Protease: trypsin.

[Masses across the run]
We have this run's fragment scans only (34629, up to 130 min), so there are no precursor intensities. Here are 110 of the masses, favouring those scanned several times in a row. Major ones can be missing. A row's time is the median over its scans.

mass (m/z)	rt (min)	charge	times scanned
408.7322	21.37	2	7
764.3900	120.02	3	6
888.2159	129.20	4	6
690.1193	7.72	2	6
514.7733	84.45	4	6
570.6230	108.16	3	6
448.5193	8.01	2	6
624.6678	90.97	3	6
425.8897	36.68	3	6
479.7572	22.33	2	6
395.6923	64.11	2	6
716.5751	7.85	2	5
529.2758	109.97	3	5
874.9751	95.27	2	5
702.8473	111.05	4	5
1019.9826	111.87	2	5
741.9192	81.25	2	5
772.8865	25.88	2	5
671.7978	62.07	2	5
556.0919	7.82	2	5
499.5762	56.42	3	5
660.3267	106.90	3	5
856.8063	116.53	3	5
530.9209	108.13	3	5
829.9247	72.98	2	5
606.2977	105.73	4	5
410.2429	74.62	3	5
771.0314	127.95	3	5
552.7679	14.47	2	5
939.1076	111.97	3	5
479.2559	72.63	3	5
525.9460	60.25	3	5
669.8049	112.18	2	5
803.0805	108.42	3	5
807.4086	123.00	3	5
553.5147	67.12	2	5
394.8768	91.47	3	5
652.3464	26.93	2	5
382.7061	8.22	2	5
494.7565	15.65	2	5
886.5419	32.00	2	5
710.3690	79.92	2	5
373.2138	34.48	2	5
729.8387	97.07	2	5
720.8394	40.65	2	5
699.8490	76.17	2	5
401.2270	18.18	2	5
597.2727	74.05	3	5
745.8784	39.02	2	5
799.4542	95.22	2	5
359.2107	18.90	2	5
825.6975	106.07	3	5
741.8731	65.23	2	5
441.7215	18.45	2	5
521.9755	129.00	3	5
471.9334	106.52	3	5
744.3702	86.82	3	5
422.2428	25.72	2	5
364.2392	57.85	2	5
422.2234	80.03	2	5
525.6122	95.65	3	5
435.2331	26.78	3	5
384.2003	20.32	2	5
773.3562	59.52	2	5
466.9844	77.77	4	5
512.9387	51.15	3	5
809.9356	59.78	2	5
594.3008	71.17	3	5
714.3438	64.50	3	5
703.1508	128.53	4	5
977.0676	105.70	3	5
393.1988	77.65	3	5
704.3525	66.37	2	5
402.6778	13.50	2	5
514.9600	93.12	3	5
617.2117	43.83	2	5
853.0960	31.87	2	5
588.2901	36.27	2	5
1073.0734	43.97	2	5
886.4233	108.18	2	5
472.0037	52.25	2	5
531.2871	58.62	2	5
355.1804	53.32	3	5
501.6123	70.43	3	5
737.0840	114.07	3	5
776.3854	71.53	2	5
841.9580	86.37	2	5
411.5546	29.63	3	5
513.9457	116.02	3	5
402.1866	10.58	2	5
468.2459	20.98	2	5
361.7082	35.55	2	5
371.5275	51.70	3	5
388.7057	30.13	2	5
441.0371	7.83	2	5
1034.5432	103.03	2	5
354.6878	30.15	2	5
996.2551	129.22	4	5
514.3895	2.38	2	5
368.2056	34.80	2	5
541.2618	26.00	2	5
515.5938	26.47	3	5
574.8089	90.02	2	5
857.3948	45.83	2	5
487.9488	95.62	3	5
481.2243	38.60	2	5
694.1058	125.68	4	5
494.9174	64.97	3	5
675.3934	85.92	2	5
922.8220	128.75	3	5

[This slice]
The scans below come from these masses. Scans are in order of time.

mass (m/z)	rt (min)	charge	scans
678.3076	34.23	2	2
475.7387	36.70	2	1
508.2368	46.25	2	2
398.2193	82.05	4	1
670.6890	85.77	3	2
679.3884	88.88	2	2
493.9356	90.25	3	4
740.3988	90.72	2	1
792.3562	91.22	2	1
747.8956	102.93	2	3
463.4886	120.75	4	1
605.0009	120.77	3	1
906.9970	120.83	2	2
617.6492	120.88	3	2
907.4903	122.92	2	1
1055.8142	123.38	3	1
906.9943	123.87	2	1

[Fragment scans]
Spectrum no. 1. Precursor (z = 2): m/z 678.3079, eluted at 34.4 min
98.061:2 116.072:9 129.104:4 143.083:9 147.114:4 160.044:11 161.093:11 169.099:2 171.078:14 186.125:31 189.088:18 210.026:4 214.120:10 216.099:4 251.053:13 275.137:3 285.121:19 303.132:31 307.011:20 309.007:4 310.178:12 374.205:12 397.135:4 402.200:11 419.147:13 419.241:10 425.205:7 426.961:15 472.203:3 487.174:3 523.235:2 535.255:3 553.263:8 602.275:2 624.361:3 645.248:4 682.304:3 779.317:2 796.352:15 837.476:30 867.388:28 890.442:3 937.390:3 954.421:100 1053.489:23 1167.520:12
Annotated peaks: y1 +K (147.11) | y2 +Y (310.18) | y3 +D (425.21) | y4 +Q (553.26) | y5 +E (682.30) | y6 +N (796.35) | y7 +A (867.39) | y8 +S (954.42) | y9 +V (1053.49) | b2 +ST (189.09) | b3 +N (303.13) | b4 +V (402.20) | y1-H2O (129.10) | y4-H2O (535.26) | y6-NH3 (779.32) | y8-NH3 (937.39) | b2-H2O (171.08) | b3-H2O (285.12) | b5-NH3 (472.20) | a2 (161.09) | a3 (275.14) | a4 (374.21) | internal-NV-CO (186.13) | internal-NV (214.12) | internal-TN (216.10)
Proposed sequence: STNVSANEQDYK
Chance of being right: 99%

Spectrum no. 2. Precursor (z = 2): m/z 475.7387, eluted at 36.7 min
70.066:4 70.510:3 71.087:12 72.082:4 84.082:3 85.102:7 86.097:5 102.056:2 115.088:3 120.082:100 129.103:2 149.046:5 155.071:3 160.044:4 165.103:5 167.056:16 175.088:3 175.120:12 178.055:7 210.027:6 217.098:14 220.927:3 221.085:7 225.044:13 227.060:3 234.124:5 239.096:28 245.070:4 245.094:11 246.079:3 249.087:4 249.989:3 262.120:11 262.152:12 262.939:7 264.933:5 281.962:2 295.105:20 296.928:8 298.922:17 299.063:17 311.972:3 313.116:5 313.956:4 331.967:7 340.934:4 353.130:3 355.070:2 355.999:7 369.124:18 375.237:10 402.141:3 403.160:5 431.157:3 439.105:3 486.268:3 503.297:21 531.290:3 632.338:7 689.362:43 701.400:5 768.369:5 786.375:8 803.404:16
Annotated peaks: y1 +R (175.12) | y2 +S (262.15) | y3 +I (375.24) | y4 +Q (503.30) | y5 +E (632.34) | y6 +G (689.36) | y7 +N (803.40) | b2 +FN (262.12) | y4-NH3 (486.27) | y7-NH3 (786.38) | b2-NH3 (245.09) | b4-NH3 (431.16) | a2 (234.12) | immonium L/I (86.10) | immonium E (102.06) | immonium F (120.08)
Proposed sequence: FNGEQISR
Chance of being right: 99%

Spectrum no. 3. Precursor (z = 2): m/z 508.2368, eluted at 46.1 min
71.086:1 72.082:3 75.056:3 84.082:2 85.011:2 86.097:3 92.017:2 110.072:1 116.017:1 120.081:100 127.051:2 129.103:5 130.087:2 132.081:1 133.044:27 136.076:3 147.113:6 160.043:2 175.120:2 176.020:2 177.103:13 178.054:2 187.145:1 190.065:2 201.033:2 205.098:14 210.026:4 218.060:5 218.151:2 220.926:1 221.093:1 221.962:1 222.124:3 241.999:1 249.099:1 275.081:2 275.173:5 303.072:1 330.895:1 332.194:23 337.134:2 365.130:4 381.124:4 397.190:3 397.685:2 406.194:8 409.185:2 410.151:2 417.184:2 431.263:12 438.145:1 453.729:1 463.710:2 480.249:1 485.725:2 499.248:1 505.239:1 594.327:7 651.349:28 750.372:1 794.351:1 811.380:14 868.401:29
Annotated peaks: y1 +K (147.11) | y2 +A (218.15) | y3 +G (275.17) | y4 +G (332.19) | y5 +V (431.26) | y6 +Y (594.33) | y7 +G (651.35) | y8 +C[Carbamidomethyl] (811.38) | y8++ (406.19) | y9 +G (868.40) | b2 +FG (205.10) | b3 +C[Carbamidomethyl] (365.13) | y1-H2O (129.10) | y1-NH3 (130.09) | y8-NH3 (794.35) | y8-NH3++ (397.69) | a2 (177.10) | a3 (337.13) | internal-GC[Carbamidomethyl]-CO (190.07) | internal-GC[Carbamidomethyl] (218.06) | internal-GY (221.09) | internal-GC[Carbamidomethyl]G (275.08) | internal-C[Carbamidomethyl]GY (381.12) | internal-GC[Carbamidomethyl]GY (438.15) | immonium V (72.08) | immonium K-NH3 (84.08) | immonium F (120.08) | immonium C(cam) (133.04) | immonium Y (136.08)
Proposed sequence: FGC[Carbamidomethyl]GYVGGAK
Chance of being right: 99%

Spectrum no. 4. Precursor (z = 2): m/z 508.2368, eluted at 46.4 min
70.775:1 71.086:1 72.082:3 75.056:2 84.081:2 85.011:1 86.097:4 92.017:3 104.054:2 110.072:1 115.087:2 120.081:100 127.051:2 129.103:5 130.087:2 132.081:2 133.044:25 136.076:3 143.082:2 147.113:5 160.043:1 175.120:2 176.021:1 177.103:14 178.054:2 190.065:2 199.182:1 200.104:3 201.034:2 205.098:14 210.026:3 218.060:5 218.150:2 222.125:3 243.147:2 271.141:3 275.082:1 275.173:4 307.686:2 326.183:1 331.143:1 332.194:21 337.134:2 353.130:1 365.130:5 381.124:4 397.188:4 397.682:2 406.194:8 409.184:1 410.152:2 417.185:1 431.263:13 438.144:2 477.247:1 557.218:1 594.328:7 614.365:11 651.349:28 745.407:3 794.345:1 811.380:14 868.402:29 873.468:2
The same precursor as scan 3 and at about the same time. Shared peaks include scan 3's y3, y4, y5, y6, y7, y8, y8++ and y9.
Annotated peaks: y1 +K (147.11) | y2 +A (218.15) | y3 +G (275.17) | y4 +G (332.19) | y5 +V (431.26) | y6 +Y (594.33) | y7 +G (651.35) | y8 +C[Carbamidomethyl] (811.38) | y8++ (406.19) | y9 +G (868.40) | b2 +FG (205.10) | b3 +C[Carbamidomethyl] (365.13) | y1-H2O (129.10) | y1-NH3 (130.09) | y8-NH3++ (397.68) | a2 (177.10) | a3 (337.13) | internal-GC[Carbamidomethyl]-CO (190.07) | internal-GC[Carbamidomethyl] (218.06) | internal-GC[Carbamidomethyl]G (275.08) | internal-C[Carbamidomethyl]GY (381.12) | internal-GC[Carbamidomethyl]GY (438.14) | immonium V (72.08) | immonium K-NH3 (84.08) | immonium F (120.08) | immonium C(cam) (133.04) | immonium Y (136.08)
Proposed sequence: FGC[Carbamidomethyl]GYVGGAK
Chance of being right: 99%

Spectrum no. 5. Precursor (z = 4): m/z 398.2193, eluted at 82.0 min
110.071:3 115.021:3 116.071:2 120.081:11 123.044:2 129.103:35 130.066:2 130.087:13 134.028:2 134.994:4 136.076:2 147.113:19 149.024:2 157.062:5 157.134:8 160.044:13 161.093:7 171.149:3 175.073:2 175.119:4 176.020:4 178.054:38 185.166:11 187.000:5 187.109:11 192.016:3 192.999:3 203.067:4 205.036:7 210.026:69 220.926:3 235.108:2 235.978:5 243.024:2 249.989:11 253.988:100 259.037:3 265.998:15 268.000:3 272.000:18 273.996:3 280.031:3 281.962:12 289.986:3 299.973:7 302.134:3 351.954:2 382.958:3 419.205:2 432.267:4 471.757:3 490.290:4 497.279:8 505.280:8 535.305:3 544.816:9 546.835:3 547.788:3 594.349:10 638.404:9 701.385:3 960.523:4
Annotated peaks: y1 +K (147.11) | y3 +WV (432.27) | y8 (960.52) | y9++ +K (544.82) | y10++ +V (594.35) | y12++ +DV (701.39) | y1-H2O (129.10) | y1-NH3 (130.09) | y8-H2O++ (471.76) | a2 (161.09)
Proposed sequence: TSDVVKEGDKVWVK
Chance of being right: 85%
Competing matches: anything else - 15%

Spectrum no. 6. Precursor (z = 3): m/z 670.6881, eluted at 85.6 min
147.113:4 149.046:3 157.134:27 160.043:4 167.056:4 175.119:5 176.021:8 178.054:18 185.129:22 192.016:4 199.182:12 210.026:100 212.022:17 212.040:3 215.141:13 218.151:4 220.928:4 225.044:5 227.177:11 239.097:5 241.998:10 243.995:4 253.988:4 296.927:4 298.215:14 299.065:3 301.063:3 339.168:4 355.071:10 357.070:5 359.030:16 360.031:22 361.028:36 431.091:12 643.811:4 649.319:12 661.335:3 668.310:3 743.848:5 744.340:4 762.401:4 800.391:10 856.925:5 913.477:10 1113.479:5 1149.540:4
Annotated peaks: y1 +K (147.11) | y2 +A (218.15) | y6 (649.32) | y7 +L (762.40) | y11 (1149.54) | y12++ +H (643.81) | y14++ +AE (743.85) | y15++ +I (800.39) | y16++ +L (856.93) | y17++ +L (913.48) | b2 +AI (185.13) | b3 +L (298.22) | a2 (157.13)
Proposed sequence: AILLIAEHDNASLSDQTAK
Chance of being right: 99%

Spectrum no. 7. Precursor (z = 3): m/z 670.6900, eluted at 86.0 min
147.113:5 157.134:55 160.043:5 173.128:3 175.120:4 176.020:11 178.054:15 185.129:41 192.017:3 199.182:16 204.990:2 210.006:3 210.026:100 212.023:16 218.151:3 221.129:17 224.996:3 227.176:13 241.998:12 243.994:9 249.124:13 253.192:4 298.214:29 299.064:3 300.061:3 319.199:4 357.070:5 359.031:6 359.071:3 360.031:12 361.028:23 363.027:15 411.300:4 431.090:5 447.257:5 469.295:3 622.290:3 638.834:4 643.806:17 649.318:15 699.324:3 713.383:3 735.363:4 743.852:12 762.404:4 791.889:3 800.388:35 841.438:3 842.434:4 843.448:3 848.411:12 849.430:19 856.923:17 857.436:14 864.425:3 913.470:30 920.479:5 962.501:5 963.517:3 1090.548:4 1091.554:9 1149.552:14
Same precursor as scan 6 and at about the same time. Recurring here: scan 6's y6, y7, y11, y12++, y14++, y15++, y16++ and y17++.
Annotated peaks: y1 +K (147.11) | y2 +A (218.15) | y3 +T (319.20) | y4 +Q (447.26) | y6 +SD (649.32) | y7 +L (762.40) | y8 +S (849.43) | y9 +A (920.48) | y11 +DN (1149.55) | y12++ +H (643.81) | y14++ +AE (743.85) | y15++ +I (800.39) | y16++ +L (856.92) | y17++ +L (913.47) | b2 +AI (185.13) | b3 +L (298.21) | b4 +L (411.30) | y13-H2O++ (699.32) | y16-NH3++ (848.41) | a2 (157.13) | internal-IL-CO (199.18) | internal-IL (227.18)
Proposed sequence: AILLIAEHDNASLSDQTAK
Chance of being right: 99%

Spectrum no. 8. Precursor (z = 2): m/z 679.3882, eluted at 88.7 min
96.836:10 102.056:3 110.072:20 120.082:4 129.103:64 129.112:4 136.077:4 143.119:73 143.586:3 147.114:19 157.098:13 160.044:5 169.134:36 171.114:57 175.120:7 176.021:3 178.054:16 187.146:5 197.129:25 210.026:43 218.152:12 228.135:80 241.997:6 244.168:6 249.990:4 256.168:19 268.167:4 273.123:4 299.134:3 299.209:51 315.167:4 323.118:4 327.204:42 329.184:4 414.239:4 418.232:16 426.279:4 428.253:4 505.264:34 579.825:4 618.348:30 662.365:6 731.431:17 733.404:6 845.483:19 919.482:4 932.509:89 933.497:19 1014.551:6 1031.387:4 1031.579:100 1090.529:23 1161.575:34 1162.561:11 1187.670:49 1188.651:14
Annotated peaks: y1 +K (147.11) | y2 +A (218.15) | y4 +AE (418.23) | y5 +S (505.26) | y6 +L (618.35) | y7 +L (731.43) | y8 +N (845.48) | y9 +S (932.51) | y10 +V (1031.58) | y12 +GV (1187.67) | b2 +AV (171.11) | b3 +G (228.14) | b4 +V (327.20) | y1-H2O (129.10) | y3-H2O (329.18) | y8-H2O++ (414.24) | y10-NH3 (1014.55) | a2 (143.12) | a4 (299.21) | internal-VG (157.10) | internal-VGV (256.17) | internal-SNL (315.17) | internal-SNLL (428.25) | immonium E (102.06)
Proposed sequence: AVGVVSNLLSAEAK
Chance of being right: 99%

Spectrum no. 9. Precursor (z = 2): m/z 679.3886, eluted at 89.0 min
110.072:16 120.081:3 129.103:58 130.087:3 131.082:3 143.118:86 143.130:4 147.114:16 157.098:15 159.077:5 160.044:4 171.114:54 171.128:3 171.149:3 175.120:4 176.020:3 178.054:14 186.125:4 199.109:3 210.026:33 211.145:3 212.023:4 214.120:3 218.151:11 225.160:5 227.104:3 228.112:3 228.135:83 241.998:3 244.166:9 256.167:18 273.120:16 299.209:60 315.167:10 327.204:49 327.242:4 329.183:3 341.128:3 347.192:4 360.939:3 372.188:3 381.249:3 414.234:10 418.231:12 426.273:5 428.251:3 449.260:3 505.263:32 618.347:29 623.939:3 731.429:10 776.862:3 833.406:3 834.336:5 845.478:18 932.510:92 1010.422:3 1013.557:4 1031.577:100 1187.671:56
The same precursor as scan 8 and at about the same time. Recurring here: scan 8's y4, y5, y6, y7, y8, y9, y10 and y12.
Annotated peaks: y1 +K (147.11) | y2 +A (218.15) | y3 +E (347.19) | y4 +A (418.23) | y5 +S (505.26) | y6 +L (618.35) | y7 +L (731.43) | y8 +N (845.48) | y9 +S (932.51) | y10 +V (1031.58) | y12 +GV (1187.67) | b2 +AV (171.11) | b3 +G (228.14) | b4 +V (327.20) | b5 +V (426.27) | y1-H2O (129.10) | y1-NH3 (130.09) | y3-H2O (329.18) | y8-H2O++ (414.23) | a2 (143.12) | a4 (299.21) | internal-SA-CO (131.08) | internal-VG (157.10) | internal-SA (159.08) | internal-VGV (256.17) | internal-SNL (315.17) | internal-SNLL (428.25)
Proposed sequence: AVGVVSNLLSAEAK
Chance of being right: 99%

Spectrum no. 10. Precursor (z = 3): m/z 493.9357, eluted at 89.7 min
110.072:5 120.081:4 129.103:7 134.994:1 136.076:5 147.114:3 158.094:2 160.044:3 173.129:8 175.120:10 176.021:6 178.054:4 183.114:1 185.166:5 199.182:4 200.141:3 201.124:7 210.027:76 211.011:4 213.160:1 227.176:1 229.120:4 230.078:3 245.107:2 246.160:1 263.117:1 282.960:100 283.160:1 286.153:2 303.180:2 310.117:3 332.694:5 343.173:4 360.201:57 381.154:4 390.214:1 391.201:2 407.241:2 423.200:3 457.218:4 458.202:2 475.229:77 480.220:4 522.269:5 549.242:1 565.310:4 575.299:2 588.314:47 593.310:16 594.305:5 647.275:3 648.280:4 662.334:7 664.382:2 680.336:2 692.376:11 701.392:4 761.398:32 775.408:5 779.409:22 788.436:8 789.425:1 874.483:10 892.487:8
Annotated peaks: y1 +R (175.12) | y2 +A (246.16) | y3 +G (303.18) | y4 +G (360.20) | y5 +D (475.23) | y6 +L (588.31) | y7 +I (701.39) | y8 +S (788.44) | b2 +VL (213.16) | b4 +GH (407.24) | b5 +D (522.27) | b6 +A (593.31) | b7 +V (692.38) | b8 +S (779.41) | b8++ (390.21) | b9 +I (892.49) | y1-NH3 (158.09) | y3-NH3 (286.15) | y4-NH3 (343.17) | y5-H2O (457.22) | y5-NH3 (458.20) | b6-H2O (575.30) | b8-H2O (761.40) | b9-H2O (874.48) | a2 (185.17) | a6 (565.31) | a7 (664.38) | internal-SI-CO (173.13) | internal-SI-H2O (183.11) | internal-IL-CO (199.18) | internal-SI (201.12) | internal-IL (227.18) | internal-LD (229.12) | internal-DGG (230.08) | internal-GHD (310.12) | internal-GHDA (381.15) | internal-LGHD (423.20) | immonium H (110.07)
Proposed sequence: VLGHDAVSILDGGAR
Chance of being right: 99%

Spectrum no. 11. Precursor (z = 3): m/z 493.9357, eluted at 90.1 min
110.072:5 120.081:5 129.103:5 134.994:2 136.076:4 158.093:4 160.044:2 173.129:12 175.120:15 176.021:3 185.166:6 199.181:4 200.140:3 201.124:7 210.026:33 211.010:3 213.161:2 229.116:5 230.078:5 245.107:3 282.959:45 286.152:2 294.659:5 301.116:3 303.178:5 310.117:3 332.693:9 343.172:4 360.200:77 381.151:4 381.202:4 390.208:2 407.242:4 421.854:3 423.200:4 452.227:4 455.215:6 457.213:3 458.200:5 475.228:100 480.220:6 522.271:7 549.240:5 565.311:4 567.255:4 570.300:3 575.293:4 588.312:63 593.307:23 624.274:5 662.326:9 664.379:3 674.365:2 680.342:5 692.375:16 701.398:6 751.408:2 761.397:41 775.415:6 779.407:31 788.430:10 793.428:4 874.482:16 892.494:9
The same precursor as scan 10 and at about the same time. Shared peaks include that scan's b9, y1, y3, y4, y5, y6, y7 and y8.
Annotated peaks: y1 +R (175.12) | y3 +GA (303.18) | y4 +G (360.20) | y5 +D (475.23) | y6 +L (588.31) | y6++ (294.66) | y7 +I (701.40) | y8 +S (788.43) | b2 +VL (213.16) | b4 +GH (407.24) | b5 +D (522.27) | b6 +A (593.31) | b7 +V (692.38) | b8 +S (779.41) | b8++ (390.21) | b9 +I (892.49) | y1-NH3 (158.09) | y3-NH3 (286.15) | y4-NH3 (343.17) | y5-H2O (457.21) | y5-NH3 (458.20) | y6-H2O (570.30) | b6-H2O (575.29) | b7-H2O (674.37) | b8-H2O (761.40) | b8-H2O++ (381.20) | b9-H2O (874.48) | a2 (185.17) | a6 (565.31) | a7 (664.38) | a8 (751.41) | internal-SI-CO (173.13) | internal-SI (201.12) | internal-DGG (230.08) | internal-DGGA (301.12) | internal-GHD (310.12) | internal-GHDA (381.15) | internal-LGHD (423.20) | immonium H (110.07)
Proposed sequence: VLGHDAVSILDGGAR
Chance of being right: 99%

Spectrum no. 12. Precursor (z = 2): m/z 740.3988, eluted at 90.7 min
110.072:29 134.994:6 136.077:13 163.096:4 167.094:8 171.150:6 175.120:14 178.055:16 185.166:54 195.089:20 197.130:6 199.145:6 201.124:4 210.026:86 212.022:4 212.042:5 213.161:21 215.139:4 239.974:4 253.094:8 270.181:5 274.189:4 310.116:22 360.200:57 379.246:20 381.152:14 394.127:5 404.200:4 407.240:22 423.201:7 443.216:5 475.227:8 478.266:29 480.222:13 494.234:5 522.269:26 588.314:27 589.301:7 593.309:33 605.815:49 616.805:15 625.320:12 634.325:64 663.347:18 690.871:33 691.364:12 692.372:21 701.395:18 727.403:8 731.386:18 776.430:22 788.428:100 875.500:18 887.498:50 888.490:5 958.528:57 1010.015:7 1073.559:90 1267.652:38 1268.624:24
Same neutral mass as scan 10, in a different charge state. Shared peaks include scan 10's b6, b7, y1, y4, y5, y6, y7 and y8.
Annotated peaks: y1 +R (175.12) | y4 +GGA (360.20) | y5 +D (475.23) | y6 +L (588.31) | y7 +I (701.40) | y8 +S (788.43) | y9 +V (887.50) | y10 +A (958.53) | y11 +D (1073.56) | y12++ +H (605.82) | y13 +G (1267.65) | y13++ (634.33) | y14++ +L (690.87) | b2 +VL (213.16) | b3 +G (270.18) | b4 +H (407.24) | b5 +D (522.27) | b6 +A (593.31) | b7 +V (692.37) | y13-H2O++ (625.32) | a2 (185.17) | a4 (379.25) | precursor-H2O++ (731.39) | internal-GH-CO (167.09) | internal-GH (195.09) | internal-SI (201.12) | internal-HD (253.09) | internal-GHD (310.12) | internal-GHDA (381.15) | internal-LGHD (423.20) | immonium H (110.07)
Proposed sequence: VLGHDAVSILDGGAR
Chance of being right: 99%
Likely also present: VLDDYVIGQPYAK (2+, m/z 740.89): b4 (443.22) | y4 (478.27) | y6 (663.35) | y7 (776.43) | y8 (875.50) | y11 (1268.62)

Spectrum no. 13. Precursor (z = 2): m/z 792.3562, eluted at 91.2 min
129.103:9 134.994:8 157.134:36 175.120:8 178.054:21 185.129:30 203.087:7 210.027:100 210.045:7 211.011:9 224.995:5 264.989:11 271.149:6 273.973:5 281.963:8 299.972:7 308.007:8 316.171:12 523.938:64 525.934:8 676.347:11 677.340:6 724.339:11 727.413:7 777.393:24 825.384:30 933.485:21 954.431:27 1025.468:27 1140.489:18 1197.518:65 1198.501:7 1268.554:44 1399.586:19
Annotated peaks: y1 +R (175.12) | y6 (724.34) | y7 +T (825.38) | y8 +E (954.43) | y9 +A (1025.47) | y10 +D (1140.49) | y11 +G (1197.52) | y12 +A (1268.55) | y13 +M (1399.59) | b2 +AI (185.13) | b3 +M (316.17) | a2 (157.13) | internal-MA (203.09)
Proposed sequence: AIMAGDAETGMMVMR
Chance of being right: 99%

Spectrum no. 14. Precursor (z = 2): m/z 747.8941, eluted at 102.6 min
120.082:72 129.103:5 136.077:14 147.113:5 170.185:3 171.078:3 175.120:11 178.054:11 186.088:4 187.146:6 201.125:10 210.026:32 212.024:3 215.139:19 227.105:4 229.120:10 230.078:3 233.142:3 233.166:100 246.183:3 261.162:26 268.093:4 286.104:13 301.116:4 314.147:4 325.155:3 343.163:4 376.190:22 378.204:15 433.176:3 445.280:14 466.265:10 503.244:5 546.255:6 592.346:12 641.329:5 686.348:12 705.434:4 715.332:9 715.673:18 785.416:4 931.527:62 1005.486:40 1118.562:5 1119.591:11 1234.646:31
Annotated peaks: y1 +K (147.11) | y2 +V (246.18) | y4 +AQ (445.28) | y5 +F (592.35) | y6 +L (705.43) | y8 +PE (931.53) | y8++ (466.27) | y11 +DST (1234.65) | b2 +FI (261.16) | b3 +D (376.19) | y1-H2O (129.10) | b5-H2O (546.26) | a2 (233.17) | internal-ID-CO (201.13) | internal-PE (227.11) | internal-ID (229.12) | immonium F (120.08)
Proposed sequence: FIDSTPELFAQVK
Chance of being right: 99%

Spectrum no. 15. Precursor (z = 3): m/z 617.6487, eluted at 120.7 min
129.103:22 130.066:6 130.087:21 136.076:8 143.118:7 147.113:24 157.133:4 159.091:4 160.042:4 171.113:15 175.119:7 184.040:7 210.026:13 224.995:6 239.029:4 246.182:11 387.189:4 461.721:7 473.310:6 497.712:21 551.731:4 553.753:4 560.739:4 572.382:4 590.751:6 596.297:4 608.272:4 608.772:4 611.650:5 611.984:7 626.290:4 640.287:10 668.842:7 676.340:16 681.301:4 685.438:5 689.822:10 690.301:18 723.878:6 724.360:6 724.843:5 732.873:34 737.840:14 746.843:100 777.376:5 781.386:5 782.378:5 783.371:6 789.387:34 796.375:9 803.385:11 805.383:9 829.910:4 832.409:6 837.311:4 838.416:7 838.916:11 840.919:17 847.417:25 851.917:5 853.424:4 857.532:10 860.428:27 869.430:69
Annotated peaks: y1 +K (147.11) | y2 +V (246.18) | y4 +NI (473.31) | y5 +V (572.38) | y7 +WV (857.53) | y12++ (676.34) | y15++ +TDL (840.92) | y16++ +G (869.43) | b2 +IG (171.11) | b4 +TD (387.19) | y1-H2O (129.10) | y1-NH3 (130.09) | y13-H2O++ (723.88) | y14-H2O++ (781.39) | y15-NH3++ (832.41) | y16-H2O++ (860.43) | a2 (143.12) | precursor-H2O+++ (611.65) | immonium W (159.09) | precursor-H2O+++ M+1 (611.98)
Proposed sequence: IGTDLGLGNDWVVNIVK plus a calcium ion in place of two protons (+37.947 Da), site not determined
Chance of being right: 90%

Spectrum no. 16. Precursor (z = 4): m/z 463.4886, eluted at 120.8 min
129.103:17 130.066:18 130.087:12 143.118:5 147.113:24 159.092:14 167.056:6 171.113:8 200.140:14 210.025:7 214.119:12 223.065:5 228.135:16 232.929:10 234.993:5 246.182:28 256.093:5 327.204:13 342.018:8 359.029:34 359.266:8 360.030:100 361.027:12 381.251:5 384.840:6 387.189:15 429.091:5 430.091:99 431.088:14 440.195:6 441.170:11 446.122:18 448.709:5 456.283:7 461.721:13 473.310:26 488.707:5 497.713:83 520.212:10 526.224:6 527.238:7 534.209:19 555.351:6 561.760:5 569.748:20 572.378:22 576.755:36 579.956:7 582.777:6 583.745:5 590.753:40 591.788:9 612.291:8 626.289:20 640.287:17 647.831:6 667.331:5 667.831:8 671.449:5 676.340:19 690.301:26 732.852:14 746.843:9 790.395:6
Same neutral mass as scan 15, in a different charge state and at about the same time. Shared peaks include that scan's b2, b4, y1, y2, y4, y5 and y12++.
Annotated peaks: y1 +K (147.11) | y2 +V (246.18) | y3 +I (359.27) | y4 +N (473.31) | y5 +V (572.38) | y6 +V (671.45) | y11++ (647.83) | y12++ +G (676.34) | y14++ +DL (790.40) | b2 +IG (171.11) | b4 +TD (387.19) | y1-H2O (129.10) | y1-NH3 (130.09) | y4-NH3 (456.28) | y5-NH3 (555.35) | y10-NH3++ (582.78) | y12-H2O++ (667.33) | y12-NH3++ (667.83) | a2 (143.12) | internal-GLG (228.14) | internal-VNI (327.20) | immonium W (159.09)
Proposed sequence: IGTDLGLGNDWVVNIVK with a calcium ion in place of two protons (+37.947 Da) (unlocalised)
Chance of being right: 90%

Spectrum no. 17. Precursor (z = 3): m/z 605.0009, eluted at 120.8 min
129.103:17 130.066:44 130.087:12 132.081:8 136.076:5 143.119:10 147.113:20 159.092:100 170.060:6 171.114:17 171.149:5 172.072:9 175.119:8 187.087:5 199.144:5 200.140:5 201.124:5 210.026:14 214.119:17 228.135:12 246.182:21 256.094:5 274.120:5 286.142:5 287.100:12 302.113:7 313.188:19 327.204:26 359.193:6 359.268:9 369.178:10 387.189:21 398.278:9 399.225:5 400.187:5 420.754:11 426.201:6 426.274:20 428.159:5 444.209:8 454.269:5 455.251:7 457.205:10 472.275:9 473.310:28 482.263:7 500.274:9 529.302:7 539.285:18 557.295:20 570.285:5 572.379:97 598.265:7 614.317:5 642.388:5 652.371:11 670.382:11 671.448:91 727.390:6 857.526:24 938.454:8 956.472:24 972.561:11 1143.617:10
Relative to scan 15, this peptide measures about 37.94 Da lighter. The peaks in common include scan 15's b2, b4, y1, y2, y4, y5 and y7.
Annotated peaks: y1 +K (147.11) | y2 +V (246.18) | y3 +I (359.27) | y4 +N (473.31) | y5 +V (572.38) | y6 +V (671.45) | y7 +W (857.53) | y8 +D (972.56) | y10 +GN (1143.62) | b2 +IG (171.11) | b4 +TD (387.19) | b5 +L (500.27) | b6 +G (557.30) | b7 +L (670.38) | b10 +GND (956.47) | y1-H2O (129.10) | y1-NH3 (130.09) | y7-NH3++ (420.75) | b4-H2O (369.18) | b5-H2O (482.26) | b6-H2O (539.29) | b7-H2O (652.37) | b10-H2O (938.45) | a2 (143.12) | a4 (359.19) | a5 (472.28) | a6 (529.30) | a7 (642.39) | internal-VV-CO (171.15) | internal-GN (172.07) | internal-VV (199.14) | internal-NI-CO (200.14) | internal-VN (214.12) | internal-NI (228.14) | internal-DW-CO (274.12) | internal-DLG (286.14) | internal-GND (287.10) | internal-DW (302.11) | internal-VVN (313.19) | internal-VNI (327.20) | internal-DLGL (399.23) | internal-LGND (400.19) | internal-VVNI (426.27) | immonium W (159.09)
Proposed sequence: IGTDLGLGNDWVVNIVK
Chance of being right: 99%

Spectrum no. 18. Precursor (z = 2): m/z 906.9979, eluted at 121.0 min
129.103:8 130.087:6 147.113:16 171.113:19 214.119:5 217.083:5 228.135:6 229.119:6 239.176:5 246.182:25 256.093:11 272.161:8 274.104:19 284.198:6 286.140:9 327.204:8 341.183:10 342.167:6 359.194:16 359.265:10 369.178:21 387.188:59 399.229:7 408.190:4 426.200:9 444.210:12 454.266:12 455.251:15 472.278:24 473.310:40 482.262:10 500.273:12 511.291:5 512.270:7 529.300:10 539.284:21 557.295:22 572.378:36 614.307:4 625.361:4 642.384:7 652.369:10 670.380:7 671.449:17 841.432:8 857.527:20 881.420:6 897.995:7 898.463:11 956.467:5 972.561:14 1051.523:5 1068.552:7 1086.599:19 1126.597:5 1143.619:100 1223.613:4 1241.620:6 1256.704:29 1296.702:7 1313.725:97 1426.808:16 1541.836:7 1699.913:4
Same neutral mass as scan 17, at another charge and at about the same time. Recurring here: scan 17's y2, y3, y4, y5, y6, y7, y8 and y10.
Annotated peaks: y1 +K (147.11) | y2 +V (246.18) | y3 +I (359.27) | y4 +N (473.31) | y5 +V (572.38) | y6 +V (671.45) | y7 +W (857.53) | y8 +D (972.56) | y9 +N (1086.60) | y10 +G (1143.62) | y11 +L (1256.70) | y12 +G (1313.73) | y13 +L (1426.81) | y14 +D (1541.84) | y16 +GT (1699.91) | b2 +IG (171.11) | b3 +T (272.16) | b4 +D (387.19) | b5 +L (500.27) | b6 +G (557.30) | b7 +L (670.38) | b10 +GND (956.47) | b12 +WV (1241.62) | y1-H2O (129.10) | y1-NH3 (130.09) | y10-NH3 (1126.60) | y12-NH3 (1296.70) | b4-H2O (369.18) | b5-H2O (482.26) | b6-H2O (539.28) | b7-H2O (652.37) | b12-H2O (1223.61) | a4 (359.19) | a5 (472.28) | a6 (529.30) | a7 (642.38) | precursor-H2O++ (898.00) | internal-VN (214.12) | internal-TD (217.08) | internal-NI (228.14) | internal-DL (229.12) | internal-GTD-H2O (256.09) | internal-GTD (274.10) | internal-LGL (284.20) | internal-DLG (286.14) | internal-VNI (327.20)
Proposed sequence: IGTDLGLGNDWVVNIVK
Chance of being right: 99%

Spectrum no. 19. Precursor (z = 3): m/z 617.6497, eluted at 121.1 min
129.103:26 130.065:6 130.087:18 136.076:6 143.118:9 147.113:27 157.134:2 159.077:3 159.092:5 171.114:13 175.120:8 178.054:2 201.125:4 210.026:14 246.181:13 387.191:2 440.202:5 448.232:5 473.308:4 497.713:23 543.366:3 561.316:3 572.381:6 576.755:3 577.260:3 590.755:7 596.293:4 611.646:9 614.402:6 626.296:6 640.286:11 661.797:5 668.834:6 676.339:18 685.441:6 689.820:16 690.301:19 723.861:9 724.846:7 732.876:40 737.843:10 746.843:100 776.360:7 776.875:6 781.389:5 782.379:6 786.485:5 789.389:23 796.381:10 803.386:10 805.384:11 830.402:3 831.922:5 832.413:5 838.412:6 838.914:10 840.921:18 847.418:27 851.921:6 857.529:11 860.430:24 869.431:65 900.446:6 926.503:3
The same neutral mass as scan 16, in a different charge state and at about the same time. Recurring here: scan 16's b2, b4, y1, y2, y4, y5 and y12++.
Annotated peaks: y1 +K (147.11) | y2 +V (246.18) | y4 +NI (473.31) | y5 +V (572.38) | y7 +WV (857.53) | y12++ (676.34) | y13++ +L (732.88) | y15++ +TD (840.92) | y16++ +G (869.43) | b2 +IG (171.11) | b4 +TD (387.19) | y1-H2O (129.10) | y1-NH3 (130.09) | y14-H2O++ (781.39) | y15-H2O++ (831.92) | y15-NH3++ (832.41) | y16-H2O++ (860.43) | a2 (143.12) | precursor-H2O+++ (611.65) | internal-GT (159.08) | immonium W (159.09)
Proposed sequence: IGTDLGLGNDWVVNIVK + a calcium ion in place of two protons (+37.947 Da) (site open)
Chance of being right: 90%

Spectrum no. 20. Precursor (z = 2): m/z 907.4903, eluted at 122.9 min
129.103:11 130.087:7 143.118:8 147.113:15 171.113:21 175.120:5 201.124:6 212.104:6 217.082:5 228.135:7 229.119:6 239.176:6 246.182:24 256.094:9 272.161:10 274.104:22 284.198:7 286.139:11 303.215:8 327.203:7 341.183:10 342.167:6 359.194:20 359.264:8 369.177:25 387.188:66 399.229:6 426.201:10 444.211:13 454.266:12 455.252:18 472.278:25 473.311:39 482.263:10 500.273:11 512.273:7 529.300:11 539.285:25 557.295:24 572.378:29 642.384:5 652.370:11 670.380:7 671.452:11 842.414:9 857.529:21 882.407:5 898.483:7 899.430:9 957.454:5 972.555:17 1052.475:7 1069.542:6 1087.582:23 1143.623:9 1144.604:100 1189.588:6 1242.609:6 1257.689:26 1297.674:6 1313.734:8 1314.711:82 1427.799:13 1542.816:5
Compared with scan 18, this peptide measures about 0.98 Da heavier. Shared peaks include scan 18's y1, y2, y3, y4, y5, y6, y7 and y8. Moved by the same mass: that scan's b10 to 957.45, b12 to 1242.61, y9 to 1087.58, y10 to 1144.60, y11 to 1257.69.
Annotated peaks: y1 +K (147.11) | y2 +V (246.18) | y3 +I (359.26) | y4 +N (473.31) | y5 +V (572.38) | y6 +V (671.45) | y7 +W (857.53) | y8 +D (972.56) | y9 +N[Deamidated] (1087.58) | y10 +G (1144.60) | y11 +L (1257.69) | y12 +G (1314.71) | y13 +L (1427.80) | y14 +D (1542.82) | b2 +IG (171.11) | b3 +T (272.16) | b4 +D (387.19) | b5 +L (500.27) | b6 +G (557.30) | b7 +L (670.38) | b10 +GN[Deamidated]D (957.45) | b12 +WV (1242.61) | y1-H2O (129.10) | y1-NH3 (130.09) | y12-NH3 (1297.67) | b4-H2O (369.18) | b5-H2O (482.26) | b6-H2O (539.29) | b7-H2O (652.37) | a2 (143.12) | a4 (359.19) | a5 (472.28) | a6 (529.30) | a7 (642.38) | precursor-H2O++ (898.48) | internal-DL-CO (201.12) | internal-TD (217.08) | internal-NI (228.14) | internal-DL (229.12) | internal-GTD-H2O (256.09) | internal-GTD (274.10) | internal-LGL (284.20) | internal-DLG (286.14) | internal-VNI (327.20)
Proposed sequence: IGTDLGLGN[Deamidated]DWVVNIVK
Chance of being right: 99%

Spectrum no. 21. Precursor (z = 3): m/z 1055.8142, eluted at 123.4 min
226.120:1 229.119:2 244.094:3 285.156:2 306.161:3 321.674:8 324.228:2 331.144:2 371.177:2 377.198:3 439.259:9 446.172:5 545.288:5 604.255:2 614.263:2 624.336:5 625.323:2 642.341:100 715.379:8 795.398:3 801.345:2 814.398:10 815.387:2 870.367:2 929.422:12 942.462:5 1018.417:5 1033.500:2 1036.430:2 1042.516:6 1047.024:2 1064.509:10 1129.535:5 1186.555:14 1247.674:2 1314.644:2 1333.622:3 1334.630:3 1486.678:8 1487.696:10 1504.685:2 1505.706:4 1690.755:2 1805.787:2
Annotated peaks: y2 +MR (306.16) | y3 +A (377.20) | y5 +PA (545.29) | y6 +P (642.34) | y6++ (321.67) | y8 +GD (814.40) | y9 +D (929.42) | y11 +SI (1129.54) | y12 +G (1186.56) | y13 +F (1333.62) | y15 +GN (1504.69) | y21++ (1064.51) | b3 +MAQ (331.14) | b4 +D (446.17) | b9 (1036.43) | y15-H2O (1486.68) | b9-H2O (1018.42) | internal-ID (229.12) | internal-QD (244.09) | internal-PLI (324.23) | internal-PAAM (371.18) | internal-PLID (439.26) | internal-PLIDGQ (624.34) | y13 M+1 (1334.63)
Proposed sequence: MAQDWSMSVPLIDGQGNFGSIDGDPPAAMR selected as M+2
Chance of being right: 80%
Competing matches: MAQDWSMSVPLIDGQ[Deamidated]GNFGSIDGDPPAAMR selected as M+1 - 5%
The 1 Da shift has two readings: isotope or deamidation.

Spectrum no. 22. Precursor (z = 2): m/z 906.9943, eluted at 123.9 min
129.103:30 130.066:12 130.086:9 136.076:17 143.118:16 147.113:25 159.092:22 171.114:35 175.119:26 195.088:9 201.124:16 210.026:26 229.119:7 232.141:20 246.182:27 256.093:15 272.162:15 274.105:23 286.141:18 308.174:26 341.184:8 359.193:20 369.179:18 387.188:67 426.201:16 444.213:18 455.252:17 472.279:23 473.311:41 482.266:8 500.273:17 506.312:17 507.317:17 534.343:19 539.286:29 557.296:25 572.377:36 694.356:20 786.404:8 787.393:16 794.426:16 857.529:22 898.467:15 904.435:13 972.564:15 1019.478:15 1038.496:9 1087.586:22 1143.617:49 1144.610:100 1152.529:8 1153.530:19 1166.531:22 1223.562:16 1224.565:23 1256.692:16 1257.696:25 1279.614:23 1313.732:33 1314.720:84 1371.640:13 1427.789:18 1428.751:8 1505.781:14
The same neutral mass as scan 17, in a different charge state, but 3 min later. Recurring here: that scan's b6, y1, y2, y4, y5, y7, y8 and y10.
Annotated peaks: y1 +K (147.11) | y2 +V (246.18) | y4 +NI (473.31) | y5 +V (572.38) | y7 +WV (857.53) | y8 +D (972.56) | y10 +GN (1143.62) | y11 +L (1256.69) | y12 +G (1313.73) | b2 +IG (171.11) | b3 +T (272.16) | b4 +D (387.19) | b5 +L (500.27) | b6 +G (557.30) | y1-H2O (129.10) | y1-NH3 (130.09) | b4-H2O (369.18) | b5-H2O (482.27) | b6-H2O (539.29) | a2 (143.12) | a4 (359.19) | a5 (472.28) | internal-GTD-H2O (256.09) | internal-GTD (274.11) | internal-DLG (286.14) | immonium W (159.09)
Proposed sequence: IGTDLGLGNDWVVNIVK
Chance of being right: 99%
Likely also present: VAHVVPMLSLDNAFADEDVSEFVGR (3+, m/z 906.45): y1 (175.12) | y2 (232.14) | b3 (308.17) | b5 (506.31) | y6 (694.36) | y10 (1152.53) | y11 (1223.56)

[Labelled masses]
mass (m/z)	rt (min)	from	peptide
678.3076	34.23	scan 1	STNVSANEQDYK
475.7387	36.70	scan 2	FNGEQISR
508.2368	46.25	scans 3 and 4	FGC[Carbamidomethyl]GYVGGAK
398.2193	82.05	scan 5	TSDVVKEGDKVWVK
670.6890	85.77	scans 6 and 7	AILLIAEHDNASLSDQTAK
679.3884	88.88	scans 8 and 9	AVGVVSNLLSAEAK
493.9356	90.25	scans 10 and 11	VLGHDAVSILDGGAR
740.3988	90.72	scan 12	VLGHDAVSILDGGAR
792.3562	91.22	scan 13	AIMAGDAETGMMVMR
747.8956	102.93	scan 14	FIDSTPELFAQVK
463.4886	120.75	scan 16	IGTDLGLGNDWVVNIVK plus a calcium ion in place of two protons (+37.947 Da), site not determined
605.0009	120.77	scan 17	IGTDLGLGNDWVVNIVK
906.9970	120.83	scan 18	IGTDLGLGNDWVVNIVK
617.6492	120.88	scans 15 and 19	IGTDLGLGNDWVVNIVK and a calcium ion in place of two protons (+37.947 Da), position not fixed by the fragments
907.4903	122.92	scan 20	IGTDLGLGN[Deamidated]DWVVNIVK
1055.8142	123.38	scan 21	MAQDWSMSVPLIDGQGNFGSIDGDPPAAMR selected as M+2 (uncertain)
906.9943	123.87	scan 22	IGTDLGLGNDWVVNIVK